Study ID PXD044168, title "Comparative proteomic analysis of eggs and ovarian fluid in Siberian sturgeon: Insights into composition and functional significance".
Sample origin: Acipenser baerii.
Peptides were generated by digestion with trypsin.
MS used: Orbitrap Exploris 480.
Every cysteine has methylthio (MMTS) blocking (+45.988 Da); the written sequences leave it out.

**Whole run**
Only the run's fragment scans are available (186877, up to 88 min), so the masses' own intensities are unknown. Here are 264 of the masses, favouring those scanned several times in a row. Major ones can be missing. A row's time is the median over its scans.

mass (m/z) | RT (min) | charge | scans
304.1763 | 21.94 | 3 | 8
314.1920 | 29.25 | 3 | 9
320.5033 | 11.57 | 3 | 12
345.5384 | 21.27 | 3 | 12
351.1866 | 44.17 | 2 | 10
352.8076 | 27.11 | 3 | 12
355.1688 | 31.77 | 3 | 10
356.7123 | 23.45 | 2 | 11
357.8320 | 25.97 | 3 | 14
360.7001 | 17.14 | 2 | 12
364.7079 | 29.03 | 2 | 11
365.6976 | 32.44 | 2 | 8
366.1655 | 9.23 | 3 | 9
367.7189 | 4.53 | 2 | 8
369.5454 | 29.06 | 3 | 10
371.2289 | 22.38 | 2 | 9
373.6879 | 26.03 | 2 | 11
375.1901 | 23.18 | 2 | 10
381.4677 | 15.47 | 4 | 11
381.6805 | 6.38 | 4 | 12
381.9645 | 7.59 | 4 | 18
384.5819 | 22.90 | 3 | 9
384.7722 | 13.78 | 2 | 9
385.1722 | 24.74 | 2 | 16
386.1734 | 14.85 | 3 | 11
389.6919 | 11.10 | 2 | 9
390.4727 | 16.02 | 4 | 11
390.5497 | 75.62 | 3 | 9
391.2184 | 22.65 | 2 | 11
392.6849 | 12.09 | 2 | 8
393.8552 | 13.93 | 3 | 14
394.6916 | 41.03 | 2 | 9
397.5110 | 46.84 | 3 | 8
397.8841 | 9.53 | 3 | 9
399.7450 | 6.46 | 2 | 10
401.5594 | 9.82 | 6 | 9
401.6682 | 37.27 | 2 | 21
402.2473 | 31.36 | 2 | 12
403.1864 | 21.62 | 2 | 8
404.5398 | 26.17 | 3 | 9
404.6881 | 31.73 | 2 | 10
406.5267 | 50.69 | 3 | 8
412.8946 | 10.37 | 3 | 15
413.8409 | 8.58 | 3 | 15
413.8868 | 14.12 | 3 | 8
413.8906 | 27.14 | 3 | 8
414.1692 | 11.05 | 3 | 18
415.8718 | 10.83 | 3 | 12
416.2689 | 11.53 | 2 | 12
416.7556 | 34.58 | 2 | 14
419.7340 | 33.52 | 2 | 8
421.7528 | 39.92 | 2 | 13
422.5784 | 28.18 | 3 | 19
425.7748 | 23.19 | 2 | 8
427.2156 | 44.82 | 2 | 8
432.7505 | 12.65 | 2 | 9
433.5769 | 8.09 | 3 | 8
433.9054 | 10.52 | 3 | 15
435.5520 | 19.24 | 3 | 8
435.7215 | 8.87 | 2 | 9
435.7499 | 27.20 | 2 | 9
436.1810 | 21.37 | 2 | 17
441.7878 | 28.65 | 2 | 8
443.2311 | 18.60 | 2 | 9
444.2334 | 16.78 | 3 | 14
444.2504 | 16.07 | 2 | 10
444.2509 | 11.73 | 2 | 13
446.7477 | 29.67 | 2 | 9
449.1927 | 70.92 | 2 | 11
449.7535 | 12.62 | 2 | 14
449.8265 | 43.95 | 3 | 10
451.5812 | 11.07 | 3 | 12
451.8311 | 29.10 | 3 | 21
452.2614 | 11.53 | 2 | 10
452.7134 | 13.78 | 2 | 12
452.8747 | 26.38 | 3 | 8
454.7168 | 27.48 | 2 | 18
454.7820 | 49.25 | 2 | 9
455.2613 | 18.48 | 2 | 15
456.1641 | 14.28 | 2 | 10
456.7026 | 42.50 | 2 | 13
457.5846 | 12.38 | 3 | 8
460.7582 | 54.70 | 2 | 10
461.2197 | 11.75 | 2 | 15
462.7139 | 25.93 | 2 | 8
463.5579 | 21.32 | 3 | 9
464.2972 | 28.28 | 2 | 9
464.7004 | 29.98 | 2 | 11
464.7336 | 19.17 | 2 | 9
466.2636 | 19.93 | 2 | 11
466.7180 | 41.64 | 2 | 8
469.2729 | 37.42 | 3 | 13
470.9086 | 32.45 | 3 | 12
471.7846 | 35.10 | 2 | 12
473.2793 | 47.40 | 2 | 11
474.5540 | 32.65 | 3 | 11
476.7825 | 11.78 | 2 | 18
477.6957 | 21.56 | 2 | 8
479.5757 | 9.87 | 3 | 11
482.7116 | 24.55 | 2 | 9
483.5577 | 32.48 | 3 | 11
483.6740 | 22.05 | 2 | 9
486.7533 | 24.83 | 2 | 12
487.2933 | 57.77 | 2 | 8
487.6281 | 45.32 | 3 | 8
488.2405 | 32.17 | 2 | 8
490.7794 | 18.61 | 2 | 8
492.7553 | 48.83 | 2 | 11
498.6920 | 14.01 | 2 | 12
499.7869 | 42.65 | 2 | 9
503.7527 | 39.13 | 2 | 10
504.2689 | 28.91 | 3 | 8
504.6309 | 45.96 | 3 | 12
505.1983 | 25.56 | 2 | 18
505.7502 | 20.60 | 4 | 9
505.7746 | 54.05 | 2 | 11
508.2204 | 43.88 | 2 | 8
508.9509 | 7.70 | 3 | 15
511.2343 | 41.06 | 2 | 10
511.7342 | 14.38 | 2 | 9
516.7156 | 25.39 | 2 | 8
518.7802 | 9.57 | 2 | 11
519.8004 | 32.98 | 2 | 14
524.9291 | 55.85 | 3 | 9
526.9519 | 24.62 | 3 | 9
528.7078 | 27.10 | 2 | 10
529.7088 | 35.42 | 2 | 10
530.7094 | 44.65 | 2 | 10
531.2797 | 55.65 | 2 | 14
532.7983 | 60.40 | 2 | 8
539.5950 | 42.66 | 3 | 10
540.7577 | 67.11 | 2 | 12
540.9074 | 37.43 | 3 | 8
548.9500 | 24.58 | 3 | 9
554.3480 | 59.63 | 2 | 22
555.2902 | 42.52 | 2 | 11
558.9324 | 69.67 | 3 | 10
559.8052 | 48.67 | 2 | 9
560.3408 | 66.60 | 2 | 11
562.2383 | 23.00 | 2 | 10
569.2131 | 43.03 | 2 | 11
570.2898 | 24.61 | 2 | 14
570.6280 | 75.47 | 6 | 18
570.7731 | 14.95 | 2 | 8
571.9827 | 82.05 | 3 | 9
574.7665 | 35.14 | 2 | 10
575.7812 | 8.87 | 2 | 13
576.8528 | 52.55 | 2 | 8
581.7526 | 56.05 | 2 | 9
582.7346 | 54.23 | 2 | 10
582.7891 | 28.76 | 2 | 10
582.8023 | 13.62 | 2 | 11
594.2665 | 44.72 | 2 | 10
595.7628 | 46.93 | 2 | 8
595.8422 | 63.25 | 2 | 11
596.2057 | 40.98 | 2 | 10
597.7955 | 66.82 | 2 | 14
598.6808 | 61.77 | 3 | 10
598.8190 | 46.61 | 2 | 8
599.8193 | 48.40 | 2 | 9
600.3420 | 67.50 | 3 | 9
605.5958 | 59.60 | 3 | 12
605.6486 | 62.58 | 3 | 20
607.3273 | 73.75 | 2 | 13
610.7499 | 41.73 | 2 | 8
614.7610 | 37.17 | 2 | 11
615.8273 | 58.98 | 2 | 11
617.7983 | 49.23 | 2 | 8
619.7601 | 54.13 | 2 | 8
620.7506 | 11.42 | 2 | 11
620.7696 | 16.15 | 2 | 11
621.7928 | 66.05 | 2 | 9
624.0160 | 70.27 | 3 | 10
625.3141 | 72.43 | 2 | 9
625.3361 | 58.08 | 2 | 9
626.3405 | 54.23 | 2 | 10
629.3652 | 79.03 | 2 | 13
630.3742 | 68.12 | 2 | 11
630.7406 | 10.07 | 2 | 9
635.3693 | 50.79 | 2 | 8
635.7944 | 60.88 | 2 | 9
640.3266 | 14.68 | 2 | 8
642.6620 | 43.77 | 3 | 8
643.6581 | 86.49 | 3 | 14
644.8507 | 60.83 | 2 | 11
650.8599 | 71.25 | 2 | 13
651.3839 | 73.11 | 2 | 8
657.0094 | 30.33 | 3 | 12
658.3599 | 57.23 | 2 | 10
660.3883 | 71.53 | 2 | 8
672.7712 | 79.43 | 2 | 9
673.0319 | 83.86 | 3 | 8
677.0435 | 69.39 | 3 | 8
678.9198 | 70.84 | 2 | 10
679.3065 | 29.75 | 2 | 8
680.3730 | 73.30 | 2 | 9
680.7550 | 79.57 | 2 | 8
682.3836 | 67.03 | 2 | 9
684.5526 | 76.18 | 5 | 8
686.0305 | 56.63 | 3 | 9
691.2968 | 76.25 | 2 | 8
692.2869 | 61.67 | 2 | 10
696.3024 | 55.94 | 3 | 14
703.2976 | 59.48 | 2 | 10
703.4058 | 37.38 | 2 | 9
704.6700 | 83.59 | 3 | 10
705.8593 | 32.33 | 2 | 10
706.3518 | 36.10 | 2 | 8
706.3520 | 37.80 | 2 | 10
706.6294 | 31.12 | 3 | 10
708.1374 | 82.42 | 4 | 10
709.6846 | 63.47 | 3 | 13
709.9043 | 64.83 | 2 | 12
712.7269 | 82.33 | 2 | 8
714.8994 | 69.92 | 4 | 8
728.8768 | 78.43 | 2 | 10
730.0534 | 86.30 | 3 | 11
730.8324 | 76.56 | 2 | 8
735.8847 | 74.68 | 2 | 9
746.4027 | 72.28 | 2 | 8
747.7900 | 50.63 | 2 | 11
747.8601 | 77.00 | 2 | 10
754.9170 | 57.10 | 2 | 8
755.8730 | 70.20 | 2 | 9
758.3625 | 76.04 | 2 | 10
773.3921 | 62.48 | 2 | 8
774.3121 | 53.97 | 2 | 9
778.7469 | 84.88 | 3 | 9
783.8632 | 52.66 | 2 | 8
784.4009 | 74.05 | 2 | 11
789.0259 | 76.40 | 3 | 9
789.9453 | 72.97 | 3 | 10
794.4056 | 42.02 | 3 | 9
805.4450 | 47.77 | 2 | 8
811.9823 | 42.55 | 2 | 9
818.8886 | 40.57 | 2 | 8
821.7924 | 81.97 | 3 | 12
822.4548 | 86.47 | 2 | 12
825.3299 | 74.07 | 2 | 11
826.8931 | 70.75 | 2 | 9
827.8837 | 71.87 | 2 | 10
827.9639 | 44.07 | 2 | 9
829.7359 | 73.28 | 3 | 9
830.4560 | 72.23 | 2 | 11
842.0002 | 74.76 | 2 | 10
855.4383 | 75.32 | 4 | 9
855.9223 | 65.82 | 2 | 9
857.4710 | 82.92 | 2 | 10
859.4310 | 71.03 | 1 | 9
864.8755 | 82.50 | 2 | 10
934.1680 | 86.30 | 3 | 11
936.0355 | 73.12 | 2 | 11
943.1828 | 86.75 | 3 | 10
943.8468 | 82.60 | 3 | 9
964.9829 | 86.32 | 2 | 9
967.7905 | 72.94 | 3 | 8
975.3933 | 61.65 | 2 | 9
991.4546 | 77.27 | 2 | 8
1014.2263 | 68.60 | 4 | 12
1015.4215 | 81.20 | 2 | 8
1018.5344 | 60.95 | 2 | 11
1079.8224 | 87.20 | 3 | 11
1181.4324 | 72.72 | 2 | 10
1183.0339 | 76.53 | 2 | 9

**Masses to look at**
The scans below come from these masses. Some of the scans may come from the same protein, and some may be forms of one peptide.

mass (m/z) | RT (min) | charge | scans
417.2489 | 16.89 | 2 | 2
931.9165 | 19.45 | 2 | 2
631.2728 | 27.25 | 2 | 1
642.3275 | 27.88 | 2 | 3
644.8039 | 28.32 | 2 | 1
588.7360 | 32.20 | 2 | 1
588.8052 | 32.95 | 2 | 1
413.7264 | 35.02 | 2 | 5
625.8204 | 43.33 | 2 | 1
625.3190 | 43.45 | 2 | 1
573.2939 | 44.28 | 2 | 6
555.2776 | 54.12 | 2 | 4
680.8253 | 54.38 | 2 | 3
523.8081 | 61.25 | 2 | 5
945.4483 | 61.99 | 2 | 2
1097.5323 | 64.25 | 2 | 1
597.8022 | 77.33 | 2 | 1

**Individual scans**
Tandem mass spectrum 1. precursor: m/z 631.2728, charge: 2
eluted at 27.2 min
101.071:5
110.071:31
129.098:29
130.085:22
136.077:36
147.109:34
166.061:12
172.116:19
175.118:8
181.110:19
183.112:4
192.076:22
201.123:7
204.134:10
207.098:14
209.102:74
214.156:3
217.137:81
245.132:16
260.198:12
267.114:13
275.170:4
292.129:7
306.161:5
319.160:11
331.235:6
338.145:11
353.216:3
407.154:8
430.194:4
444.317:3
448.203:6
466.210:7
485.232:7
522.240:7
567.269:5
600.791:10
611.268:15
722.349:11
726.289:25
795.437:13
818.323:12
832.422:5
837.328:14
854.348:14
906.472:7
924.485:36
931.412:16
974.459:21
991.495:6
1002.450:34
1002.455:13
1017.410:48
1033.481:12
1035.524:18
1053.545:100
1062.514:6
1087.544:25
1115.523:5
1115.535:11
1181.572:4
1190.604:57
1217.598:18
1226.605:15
Identified fragments:
101.071,Imm-Q
130.085,y1-17
136.077,Imm-Y
204.134,y2
217.137,a2
245.132,b2
319.160,y3
407.154,internal YQD
430.194,y4-18
448.203,y4
611.268,y5
726.289,y6
837.328,y7-17
854.348,y7
1017.410,y8
First choice: MIYQDYEN[+0.9840]GK
Confidence: high, 99%

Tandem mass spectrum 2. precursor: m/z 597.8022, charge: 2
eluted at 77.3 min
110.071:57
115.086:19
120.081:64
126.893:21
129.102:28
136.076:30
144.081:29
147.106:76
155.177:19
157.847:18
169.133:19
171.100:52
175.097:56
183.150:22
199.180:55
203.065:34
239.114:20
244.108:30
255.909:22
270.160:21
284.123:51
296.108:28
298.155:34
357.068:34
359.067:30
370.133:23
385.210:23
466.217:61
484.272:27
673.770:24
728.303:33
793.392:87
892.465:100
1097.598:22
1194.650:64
Identified fragments:
129.102,y1-18
203.065,b2
284.123,b3-18
296.108,y2
385.210,internal DVIG
466.217,y4
793.392,y7
892.465,y8
First choice: DSVVDVIGICK selected as M+1
Confidence: high, 99%

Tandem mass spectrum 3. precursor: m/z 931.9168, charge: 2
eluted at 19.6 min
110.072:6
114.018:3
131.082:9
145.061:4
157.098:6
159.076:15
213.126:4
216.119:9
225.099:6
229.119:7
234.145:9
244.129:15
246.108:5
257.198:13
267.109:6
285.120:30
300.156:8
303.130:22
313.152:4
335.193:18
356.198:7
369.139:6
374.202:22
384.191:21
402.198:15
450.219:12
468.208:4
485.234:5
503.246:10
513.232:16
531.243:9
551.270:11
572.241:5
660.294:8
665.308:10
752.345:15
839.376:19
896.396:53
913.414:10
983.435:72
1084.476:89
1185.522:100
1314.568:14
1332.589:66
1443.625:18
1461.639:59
Identified fragments:
131.082,a2
145.061,internal SG
157.098,internal GV
159.076,b2
229.119,internal VE
234.145,y2
244.129,internal SGV
246.108,b3
285.120,b4-18
303.130,b4
335.193,y3
374.202,a5
384.191,b5-18
402.198,b5
450.219,y4
503.246,a6
513.232,b6-18
531.243,b6
551.270,y5
660.294,b7-18
665.308,y6
752.345,y7
839.376,y8
896.396,y9
983.435,y10
1084.476,y11
1185.522,y12
1332.589,y13
1443.625,y14-18
1461.639,y14
First choice: SASGVEFTTSGSSNTDTSK
Confidence: high, 99%

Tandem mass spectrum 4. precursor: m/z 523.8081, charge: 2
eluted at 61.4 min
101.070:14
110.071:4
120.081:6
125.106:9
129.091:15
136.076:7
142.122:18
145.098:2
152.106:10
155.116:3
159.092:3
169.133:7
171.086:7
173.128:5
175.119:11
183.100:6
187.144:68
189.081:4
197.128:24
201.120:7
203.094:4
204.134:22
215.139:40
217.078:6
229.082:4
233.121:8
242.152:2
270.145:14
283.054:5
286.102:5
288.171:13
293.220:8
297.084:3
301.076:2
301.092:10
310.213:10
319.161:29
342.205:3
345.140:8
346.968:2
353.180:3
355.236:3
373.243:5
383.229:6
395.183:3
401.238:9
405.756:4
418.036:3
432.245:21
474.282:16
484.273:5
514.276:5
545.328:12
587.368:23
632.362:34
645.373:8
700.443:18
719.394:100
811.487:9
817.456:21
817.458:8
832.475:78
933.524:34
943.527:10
Identified fragments:
187.144,a2
197.128,b2-18
204.134,y2
215.139,b2
310.213,b3-18
319.161,y3
342.205,internal LID
401.238,internal LSSL
432.245,y4
484.273,b5-18
545.328,y5
632.362,y6
719.394,y7
832.475,y8
933.524,y9
First choice: LTLSSLIDGK
Confidence: high, 99%

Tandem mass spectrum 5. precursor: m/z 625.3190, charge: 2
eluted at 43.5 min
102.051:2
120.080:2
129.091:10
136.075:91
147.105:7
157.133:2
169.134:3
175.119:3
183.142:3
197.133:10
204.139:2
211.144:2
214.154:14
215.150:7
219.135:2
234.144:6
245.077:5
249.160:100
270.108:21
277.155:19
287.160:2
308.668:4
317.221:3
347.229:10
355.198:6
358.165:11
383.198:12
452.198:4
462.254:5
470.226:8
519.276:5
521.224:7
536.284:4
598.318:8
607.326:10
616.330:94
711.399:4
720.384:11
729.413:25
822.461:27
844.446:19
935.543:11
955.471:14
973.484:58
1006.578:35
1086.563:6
Identified fragments:
136.075,Imm-Y
211.144,internal LP
234.144,y2
245.077,internal ED
249.160,a2
270.108,internal PGD
277.155,b2
308.668,y6^2
347.229,y3
462.254,y4
470.226,internal PGDLS
519.276,y5
521.224,b4
598.318,y6-18
616.330,y6
711.399,y7-18
729.413,y7
844.446,y8
955.471,y9-18
973.484,y9
1086.563,y10
First choice: YIEDLPGDLSK
Confidence: high, 99%

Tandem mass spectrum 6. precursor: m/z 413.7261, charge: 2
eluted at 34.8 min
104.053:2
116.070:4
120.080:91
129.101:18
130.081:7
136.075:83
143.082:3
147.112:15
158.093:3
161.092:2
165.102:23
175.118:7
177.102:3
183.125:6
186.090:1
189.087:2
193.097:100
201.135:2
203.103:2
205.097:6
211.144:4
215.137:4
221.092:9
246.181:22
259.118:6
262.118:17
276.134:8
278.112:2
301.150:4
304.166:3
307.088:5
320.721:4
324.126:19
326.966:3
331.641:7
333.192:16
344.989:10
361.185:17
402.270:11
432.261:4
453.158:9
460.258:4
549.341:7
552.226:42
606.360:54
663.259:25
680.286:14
Identified fragments:
120.080,Imm-F
129.101,y1-18
136.075,Imm-Y
147.112,y1
177.102,internal GF-28
193.097,a2
205.097,internal GF
221.092,b2
246.181,y2
262.118,internal GFG
278.112,b3
304.166,internal FGV
361.185,internal GFGV
402.270,y4
549.341,y5
606.360,y6
First choice: GYGFGVVK
Confidence: high, 99%

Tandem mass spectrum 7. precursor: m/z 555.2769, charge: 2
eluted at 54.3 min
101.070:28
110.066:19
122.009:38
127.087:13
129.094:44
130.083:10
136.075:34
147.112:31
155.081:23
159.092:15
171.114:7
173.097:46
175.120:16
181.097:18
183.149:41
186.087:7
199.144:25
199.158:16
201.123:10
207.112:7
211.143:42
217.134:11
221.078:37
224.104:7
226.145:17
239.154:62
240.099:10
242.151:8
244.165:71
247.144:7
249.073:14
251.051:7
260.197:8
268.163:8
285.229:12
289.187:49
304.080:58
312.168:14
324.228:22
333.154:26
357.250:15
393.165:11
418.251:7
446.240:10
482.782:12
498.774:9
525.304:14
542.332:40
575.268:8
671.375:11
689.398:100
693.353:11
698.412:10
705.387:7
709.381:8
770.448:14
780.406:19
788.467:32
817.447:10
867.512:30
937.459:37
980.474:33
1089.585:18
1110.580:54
Identified fragments:
101.070,Imm-Q
147.112,y1
155.081,b2-18
244.165,y2
304.080,b3-18
333.154,internal FGQ
357.250,y3
446.240,internal FGQL
525.304,y5-17
542.332,y5
689.398,y6
788.467,y7
937.459,y8
First choice: ATCVFGQLPK
Confidence: high, 99%

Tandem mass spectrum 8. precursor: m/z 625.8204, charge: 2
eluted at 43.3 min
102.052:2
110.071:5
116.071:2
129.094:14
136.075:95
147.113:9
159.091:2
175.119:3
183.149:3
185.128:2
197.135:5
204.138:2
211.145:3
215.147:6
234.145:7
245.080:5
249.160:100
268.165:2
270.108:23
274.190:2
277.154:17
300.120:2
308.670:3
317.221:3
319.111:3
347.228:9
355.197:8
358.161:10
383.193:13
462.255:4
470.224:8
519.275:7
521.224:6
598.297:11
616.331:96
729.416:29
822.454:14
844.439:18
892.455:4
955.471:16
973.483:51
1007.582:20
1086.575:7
Identified fragments:
136.075,Imm-Y
147.113,y1
183.149,internal LP-28
211.145,internal LP
234.145,y2
249.160,a2
268.165,internal LPG
270.108,internal PGD
277.154,b2
308.670,y6^2
347.228,y3
358.161,internal IED
383.193,internal DLPG
462.255,y4
470.224,internal PGDLS
519.275,y5
521.224,b4
616.331,y6
729.416,y7
844.439,y8
955.471,y9-18
973.483,y9
1086.575,y10
First choice: YIEDLPGDLSK selected as M+1
Confidence: high, 99%

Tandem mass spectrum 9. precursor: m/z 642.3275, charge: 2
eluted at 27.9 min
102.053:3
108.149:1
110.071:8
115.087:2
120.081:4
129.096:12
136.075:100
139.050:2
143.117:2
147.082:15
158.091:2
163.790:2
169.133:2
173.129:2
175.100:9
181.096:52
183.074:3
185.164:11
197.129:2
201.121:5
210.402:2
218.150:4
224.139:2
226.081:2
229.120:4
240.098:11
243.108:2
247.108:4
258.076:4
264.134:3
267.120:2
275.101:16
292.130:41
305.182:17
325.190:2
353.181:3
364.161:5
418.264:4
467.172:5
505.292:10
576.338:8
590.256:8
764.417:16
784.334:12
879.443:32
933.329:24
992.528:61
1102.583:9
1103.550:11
Identified fragments:
136.075,Imm-Y
201.121,y2-17
218.150,y2
229.120,internal LD
264.134,a2
275.101,b2-17
292.130,b2
305.182,y3
418.264,y4
576.338,y6
764.417,y8
879.443,y9
992.528,y10
1102.583,y11-18
1103.550,y11-17
First choice: YQLDSTASISAK
Confidence: high, 99%

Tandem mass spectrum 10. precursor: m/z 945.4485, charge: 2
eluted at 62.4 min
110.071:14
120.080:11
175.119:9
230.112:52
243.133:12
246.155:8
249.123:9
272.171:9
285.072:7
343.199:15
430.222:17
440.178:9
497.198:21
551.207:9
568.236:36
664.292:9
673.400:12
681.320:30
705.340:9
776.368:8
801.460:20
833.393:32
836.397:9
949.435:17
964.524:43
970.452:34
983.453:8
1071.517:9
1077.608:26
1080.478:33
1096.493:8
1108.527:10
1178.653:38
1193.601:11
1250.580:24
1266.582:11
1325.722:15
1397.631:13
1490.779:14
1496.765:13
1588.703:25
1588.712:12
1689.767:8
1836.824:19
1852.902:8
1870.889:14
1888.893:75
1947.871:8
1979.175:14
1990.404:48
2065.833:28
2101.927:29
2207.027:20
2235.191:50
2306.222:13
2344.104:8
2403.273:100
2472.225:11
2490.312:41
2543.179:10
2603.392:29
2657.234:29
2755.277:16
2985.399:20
Identified fragments:
120.080,Imm-F
175.119,y1
249.123,a2
673.400,y6
801.460,y7
964.524,y8
1077.608,y9
1178.653,y10
1325.722,y11
First choice: FEDGDFTLYQSNAILR selected as M+1
Confidence: fairly high, 90%

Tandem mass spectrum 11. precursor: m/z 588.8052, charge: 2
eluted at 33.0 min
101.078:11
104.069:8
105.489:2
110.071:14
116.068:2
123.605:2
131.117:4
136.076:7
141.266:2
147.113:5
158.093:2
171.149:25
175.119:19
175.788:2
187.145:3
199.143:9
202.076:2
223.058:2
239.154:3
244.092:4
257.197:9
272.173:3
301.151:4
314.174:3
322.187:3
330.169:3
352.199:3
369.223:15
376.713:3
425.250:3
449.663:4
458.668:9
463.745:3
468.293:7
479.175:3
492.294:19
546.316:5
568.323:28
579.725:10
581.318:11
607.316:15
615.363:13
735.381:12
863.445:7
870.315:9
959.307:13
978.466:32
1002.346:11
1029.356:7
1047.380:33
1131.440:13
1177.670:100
Identified fragments:
158.093,y1-17
171.149,a2
175.119,y1
199.143,b2
314.174,b3
322.187,y2
492.294,y4
607.316,y5
735.381,y6
863.445,y7
978.466,y8
First choice: VVDQQN[+0.9840]GLFR
Confidence: high, 99%

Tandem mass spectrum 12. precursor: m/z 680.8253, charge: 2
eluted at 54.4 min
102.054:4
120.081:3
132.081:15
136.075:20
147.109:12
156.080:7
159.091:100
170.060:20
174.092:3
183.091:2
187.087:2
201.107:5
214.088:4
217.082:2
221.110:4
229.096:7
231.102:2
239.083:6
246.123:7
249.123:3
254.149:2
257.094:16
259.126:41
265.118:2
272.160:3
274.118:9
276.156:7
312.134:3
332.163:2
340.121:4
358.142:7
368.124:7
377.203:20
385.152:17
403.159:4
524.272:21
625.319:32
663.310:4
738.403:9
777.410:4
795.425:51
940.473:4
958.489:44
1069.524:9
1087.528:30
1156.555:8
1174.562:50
Identified fragments:
102.054,Imm-E
120.081,Imm-F
136.075,Imm-Y
159.091,Imm-W
217.082,internal SE
246.123,a2
249.123,internal TF
254.149,internal GLT-18
259.126,y2-17
272.160,internal GLT
274.118,b2
276.156,y2
377.203,y3
385.152,b3-18
403.159,b3
524.272,y4
625.319,y5
738.403,y6
777.410,y7-18
795.425,y7
940.473,y8-18
958.489,y8
1069.524,y9-18
1087.528,y9
1156.555,y10-18
1174.562,y10
First choice: WSEYGLTFTEK
Confidence: high, 99%

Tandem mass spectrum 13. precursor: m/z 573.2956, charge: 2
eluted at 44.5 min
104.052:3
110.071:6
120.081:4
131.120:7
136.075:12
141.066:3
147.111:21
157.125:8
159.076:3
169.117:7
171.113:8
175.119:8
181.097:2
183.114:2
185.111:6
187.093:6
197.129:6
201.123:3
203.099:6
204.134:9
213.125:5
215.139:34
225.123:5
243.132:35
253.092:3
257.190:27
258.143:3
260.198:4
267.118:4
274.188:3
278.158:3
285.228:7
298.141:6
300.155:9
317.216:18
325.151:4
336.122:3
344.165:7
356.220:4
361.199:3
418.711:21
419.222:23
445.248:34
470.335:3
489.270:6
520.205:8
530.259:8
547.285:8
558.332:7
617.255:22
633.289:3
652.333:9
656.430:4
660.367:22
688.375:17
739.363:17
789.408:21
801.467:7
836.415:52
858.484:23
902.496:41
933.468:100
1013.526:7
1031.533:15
Identified fragments:
136.075,Imm-Y
147.111,y1
204.134,y2
213.125,b2
317.216,y3
418.711,y8^2
489.270,y5
520.205,internal PSYGD
617.255,internal PPSYGD
633.289,internal PSYGDL
652.333,y6
739.363,y7
836.415,y8
933.468,y9
First choice: [+42.0106]-AVPPSYGDLGK
Confidence: high, 99%
Probable co-eluting peptide: IELELQTGNK/2 at m/z 572.81, with b2 243.132, b3 356.220, y4 419.222, y5 547.285, y6 660.367, y7 789.408, y8 902.496, y9 1031.533

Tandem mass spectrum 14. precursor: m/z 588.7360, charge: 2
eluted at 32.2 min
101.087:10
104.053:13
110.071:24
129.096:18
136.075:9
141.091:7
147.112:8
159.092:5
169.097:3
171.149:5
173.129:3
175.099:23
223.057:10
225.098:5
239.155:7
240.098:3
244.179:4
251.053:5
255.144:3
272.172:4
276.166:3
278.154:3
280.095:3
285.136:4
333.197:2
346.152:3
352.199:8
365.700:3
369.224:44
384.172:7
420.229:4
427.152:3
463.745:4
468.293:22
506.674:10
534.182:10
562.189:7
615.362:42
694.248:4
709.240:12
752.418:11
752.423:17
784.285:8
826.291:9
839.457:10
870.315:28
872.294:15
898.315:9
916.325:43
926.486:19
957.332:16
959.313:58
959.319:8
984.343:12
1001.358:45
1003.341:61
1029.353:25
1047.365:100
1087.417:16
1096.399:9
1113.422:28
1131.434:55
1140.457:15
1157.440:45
Identified fragments: nothing assigned
First choice: no confident match

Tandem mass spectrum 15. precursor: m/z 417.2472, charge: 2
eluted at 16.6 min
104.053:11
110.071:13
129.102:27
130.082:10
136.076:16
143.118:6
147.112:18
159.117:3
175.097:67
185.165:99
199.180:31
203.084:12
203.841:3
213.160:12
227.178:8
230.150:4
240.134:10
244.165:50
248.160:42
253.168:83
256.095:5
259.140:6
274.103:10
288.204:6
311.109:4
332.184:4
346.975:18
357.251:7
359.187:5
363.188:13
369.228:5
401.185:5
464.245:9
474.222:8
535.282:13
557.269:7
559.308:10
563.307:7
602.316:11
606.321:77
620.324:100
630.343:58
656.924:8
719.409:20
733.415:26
Identified fragments:
129.102,y1-18
147.112,y1
185.165,a2
213.160,b2
230.150,y2-18
248.160,y2
363.188,y3
563.307,y5
602.316,y6-18
620.324,y6
733.415,y7
First choice: VIGSLDTK selected as M+1
Confidence: fairly high, 90%

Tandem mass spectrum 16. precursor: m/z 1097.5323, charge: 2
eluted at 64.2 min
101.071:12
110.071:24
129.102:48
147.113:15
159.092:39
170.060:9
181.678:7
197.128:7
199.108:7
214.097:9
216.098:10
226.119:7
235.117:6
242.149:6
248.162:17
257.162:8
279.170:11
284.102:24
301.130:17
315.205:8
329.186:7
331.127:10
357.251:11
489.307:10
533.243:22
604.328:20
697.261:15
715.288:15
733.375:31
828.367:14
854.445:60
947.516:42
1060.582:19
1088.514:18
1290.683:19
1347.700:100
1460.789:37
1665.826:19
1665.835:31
Identified fragments:
101.071,Imm-Q
129.102,y1-18
147.113,y1
159.092,Imm-W
216.098,internal NT
242.149,internal QI
248.162,y2
284.102,b2-17
301.130,b2
331.127,internal NTD
489.307,y4
604.328,y5
733.375,y6
828.367,b7-18
947.516,y8
1060.582,y9
1088.514,precursor-17^2
1290.683,y11
1347.700,y12
1460.789,y13
First choice: WNTDN[+0.9840]TLGTEITIEDQITK selected as M+1
Confidence: fairly high, 85%

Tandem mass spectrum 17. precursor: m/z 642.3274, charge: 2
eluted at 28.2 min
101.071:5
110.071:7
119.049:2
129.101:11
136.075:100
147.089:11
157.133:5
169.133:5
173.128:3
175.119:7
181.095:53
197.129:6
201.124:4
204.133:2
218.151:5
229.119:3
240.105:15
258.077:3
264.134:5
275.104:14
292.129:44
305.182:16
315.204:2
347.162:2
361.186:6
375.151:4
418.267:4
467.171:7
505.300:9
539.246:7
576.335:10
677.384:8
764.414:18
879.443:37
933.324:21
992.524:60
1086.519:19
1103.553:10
Same precursor as scan 9 and at about the same time. The peaks in common include scan 9's b2, y2, y3, y4, y6, y8, y9 and y10.
Identified fragments:
101.071,Imm-Q
129.101,y1-18
136.075,Imm-Y
201.124,y2-17
218.151,y2
229.119,internal LD
264.134,a2
275.104,b2-17
292.129,b2
305.182,y3
375.151,internal DSTA
418.267,y4
505.300,y5
576.335,y6
677.384,y7
764.414,y8
879.443,y9
992.524,y10
1103.553,y11-17
First choice: YQLDSTASISAK
Confidence: high, 99%

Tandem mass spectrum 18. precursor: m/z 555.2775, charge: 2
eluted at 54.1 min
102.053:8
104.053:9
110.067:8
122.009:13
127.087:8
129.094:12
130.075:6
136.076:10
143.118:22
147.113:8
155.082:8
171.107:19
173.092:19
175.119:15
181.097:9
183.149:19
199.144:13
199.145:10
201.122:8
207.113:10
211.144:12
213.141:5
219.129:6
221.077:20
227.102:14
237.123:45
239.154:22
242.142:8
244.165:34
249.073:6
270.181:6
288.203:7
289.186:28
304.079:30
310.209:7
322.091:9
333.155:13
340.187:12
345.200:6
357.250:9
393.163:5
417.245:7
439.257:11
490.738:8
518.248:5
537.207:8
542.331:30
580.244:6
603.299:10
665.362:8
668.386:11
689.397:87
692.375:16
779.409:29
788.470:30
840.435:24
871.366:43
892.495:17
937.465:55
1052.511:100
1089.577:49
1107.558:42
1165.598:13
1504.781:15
The same precursor as scan 7 and at about the same time. Recurring here: scan 7's y1, y2, y3, y5, y6, y7 and y8.
Identified fragments:
147.113,y1
155.082,b2-18
173.092,b2
244.165,y2
304.079,b3-18
322.091,b3
333.155,internal FGQ
345.200,y6^2
357.250,y3
542.331,y5
689.397,y6
788.470,y7
937.465,y8
First choice: ATCVFGQLPK
Confidence: high, 99%

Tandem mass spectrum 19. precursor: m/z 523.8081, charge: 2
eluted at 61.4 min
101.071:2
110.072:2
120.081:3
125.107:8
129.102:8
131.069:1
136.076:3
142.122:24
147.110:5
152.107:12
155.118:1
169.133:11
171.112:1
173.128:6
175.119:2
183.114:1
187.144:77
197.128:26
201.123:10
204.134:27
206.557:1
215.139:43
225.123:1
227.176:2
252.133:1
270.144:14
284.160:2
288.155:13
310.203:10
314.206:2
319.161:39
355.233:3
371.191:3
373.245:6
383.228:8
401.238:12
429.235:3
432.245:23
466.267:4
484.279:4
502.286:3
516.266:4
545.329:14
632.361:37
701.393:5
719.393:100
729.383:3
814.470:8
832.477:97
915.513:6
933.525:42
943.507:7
Same precursor as scan 4 and at about the same time. Shared peaks include scan 4's y2, y3, y4, y5, y6, y7, y8 and y9.
Identified fragments:
129.102,y1-18
173.128,internal LS-28
183.114,internal LS-18
187.144,a2
197.128,b2-18
201.123,internal LS
204.134,y2
215.139,b2
227.176,internal LI
270.144,internal LSS-18
288.155,internal LSS
314.206,internal SLI
319.161,y3
401.238,internal LSSL
429.235,internal SLID
432.245,y4
484.279,b5-18
502.286,b5
545.329,y5
632.361,y6
719.393,y7
814.470,y8-18
832.477,y8
915.513,y9-18
933.525,y9
First choice: LTLSSLIDGK
Confidence: high, 99%

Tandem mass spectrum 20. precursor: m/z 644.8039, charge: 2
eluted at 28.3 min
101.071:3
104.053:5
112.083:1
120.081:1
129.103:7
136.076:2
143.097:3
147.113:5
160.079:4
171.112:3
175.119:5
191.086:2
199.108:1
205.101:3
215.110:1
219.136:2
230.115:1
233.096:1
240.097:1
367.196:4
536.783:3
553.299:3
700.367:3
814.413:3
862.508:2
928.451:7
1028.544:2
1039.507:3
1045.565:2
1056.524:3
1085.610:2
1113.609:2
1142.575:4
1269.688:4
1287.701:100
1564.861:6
Identified fragments:
101.071,Imm-Q
104.053,Imm-M
120.081,Imm-F
129.103,y1-18
136.076,Imm-Y
147.113,y1
205.101,a2
233.096,b2
367.196,y3
553.299,y5
700.367,y6
814.413,y7
928.451,y8
1056.524,y9
First choice: MTQNNFSVGYK
Confidence: high, 99%

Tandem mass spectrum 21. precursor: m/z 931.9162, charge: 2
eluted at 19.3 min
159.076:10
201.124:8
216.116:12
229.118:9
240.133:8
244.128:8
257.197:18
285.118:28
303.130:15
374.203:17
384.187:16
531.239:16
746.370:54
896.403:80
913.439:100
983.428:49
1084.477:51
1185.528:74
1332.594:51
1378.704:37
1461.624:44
The same precursor as scan 3 and at about the same time. Shared peaks include that scan's b4, b6, y9, y10, y11, y12, y13 and y14.
Identified fragments:
159.076,b2
201.124,internal VE-28
229.118,internal VE
244.128,internal SGV
285.118,b4-18
303.130,b4
384.187,b5-18
531.239,b6
896.403,y9
983.428,y10
1084.477,y11
1185.528,y12
1332.594,y13
1461.624,y14
First choice: SASGVEFTTSGSSNTDTSK
Confidence: fairly high, 90%

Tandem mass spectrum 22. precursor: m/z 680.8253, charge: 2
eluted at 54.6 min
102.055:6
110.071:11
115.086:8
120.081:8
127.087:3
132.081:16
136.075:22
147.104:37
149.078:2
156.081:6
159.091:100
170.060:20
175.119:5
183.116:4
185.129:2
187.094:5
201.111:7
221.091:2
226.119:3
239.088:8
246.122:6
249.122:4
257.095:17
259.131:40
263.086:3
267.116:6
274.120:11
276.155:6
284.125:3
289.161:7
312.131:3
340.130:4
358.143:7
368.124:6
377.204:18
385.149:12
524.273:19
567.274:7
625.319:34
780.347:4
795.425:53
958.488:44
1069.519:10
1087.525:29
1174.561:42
Same precursor as scan 12 and at about the same time. Shared peaks include scan 12's y2, y3, y4, y5, y7, y8, y9 and y10.
Identified fragments:
102.055,Imm-E
120.081,Imm-F
136.075,Imm-Y
159.091,Imm-W
221.091,internal YG
246.122,a2
249.122,internal TF
259.131,y2-17
274.120,b2
276.155,y2
377.204,y3
385.149,b3-18
524.273,y4
625.319,y5
795.425,y7
958.488,y8
1069.519,y9-18
1087.525,y9
1174.561,y10
First choice: WSEYGLTFTEK
Confidence: high, 99%

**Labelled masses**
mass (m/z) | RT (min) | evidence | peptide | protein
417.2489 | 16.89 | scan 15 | VIGSLDTK selected as M+1 | Non-selective voltage-gated ion channel VDAC2 (A0A444UH29)
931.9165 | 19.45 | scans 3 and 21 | SASGVEFTTSGSSNTDTSK | Non-selective voltage-gated ion channel VDAC2 (A0A444UH29)
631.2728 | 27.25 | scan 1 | MIYQDYEN[+0.9840]GK | Glutathione S-transferase (A0AAD8GK45)
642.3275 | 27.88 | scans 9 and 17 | YQLDSTASISAK | Non-selective voltage-gated ion channel VDAC2 (A0A444UH29)
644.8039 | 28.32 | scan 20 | MTQNNFSVGYK | Non-selective voltage-gated ion channel VDAC2 (A0A444UH29)
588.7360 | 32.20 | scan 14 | unknown | -
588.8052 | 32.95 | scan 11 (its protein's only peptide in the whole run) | VVDQQN[+0.9840]GLFR | rpa1 (rests on one peptide)
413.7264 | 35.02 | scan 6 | GYGFGVVK | Non-selective voltage-gated ion channel VDAC2 (A0A444UH29)
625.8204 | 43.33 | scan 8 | YIEDLPGDLSK selected as M+1 | Glutathione S-transferase (A0AAD8GK45)
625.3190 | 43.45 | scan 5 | YIEDLPGDLSK | Glutathione S-transferase (A0AAD8GK45)
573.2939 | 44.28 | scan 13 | [+42.0106]-AVPPSYGDLGK | Non-selective voltage-gated ion channel VDAC2 (A0A444UH29)
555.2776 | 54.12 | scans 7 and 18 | ATCVFGQLPK | Glutathione S-transferase (A0AAD8GK45)
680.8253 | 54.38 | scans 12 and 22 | WSEYGLTFTEK | Non-selective voltage-gated ion channel VDAC2 (A0A444UH29)
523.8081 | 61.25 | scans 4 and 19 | LTLSSLIDGK | Non-selective voltage-gated ion channel VDAC2 (A0A444UH29)
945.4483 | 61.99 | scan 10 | FEDGDFTLYQSNAILR selected as M+1 | Glutathione S-transferase (A0AAD8GK45)
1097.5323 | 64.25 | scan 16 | WNTDN[+0.9840]TLGTEITIEDQITK selected as M+1 | Non-selective voltage-gated ion channel VDAC2 (A0A444UH29)
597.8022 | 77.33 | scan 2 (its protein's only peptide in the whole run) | DSVVDVIGICK selected as M+1 | rpa1 (rests on one peptide)

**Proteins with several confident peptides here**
- Scans 1, 5, 7, 8, 10 and 18: 4 peptides of Glutathione S-transferase (AOXY_G325, A0AAD8GK45, Acipenser oxyrinchus). These scans cover residues 64-89, 131-140 and 143-153 of its 232 residues.
- Scans 2 and 11: 2 peptides of Replication protein A subunit (rpa1, A0AAD8FYA2, Acipenser oxyrinchus). These scans cover residues 306-316 and 480-489 of its 606 residues.
- Scans 3, 4, 6, 9, 12, 13, 15, 16, 17, 19, 20, 21 and 22: 9 peptides of Non-selective voltage-gated ion channel VDAC2 (EOD39_4764, A0A444UH29, Acipenser ruthenus). These scans cover residues 2-12, 21-28, 35-61, 64-93, 164-174, 225-236 and 257-266 of its 283 residues.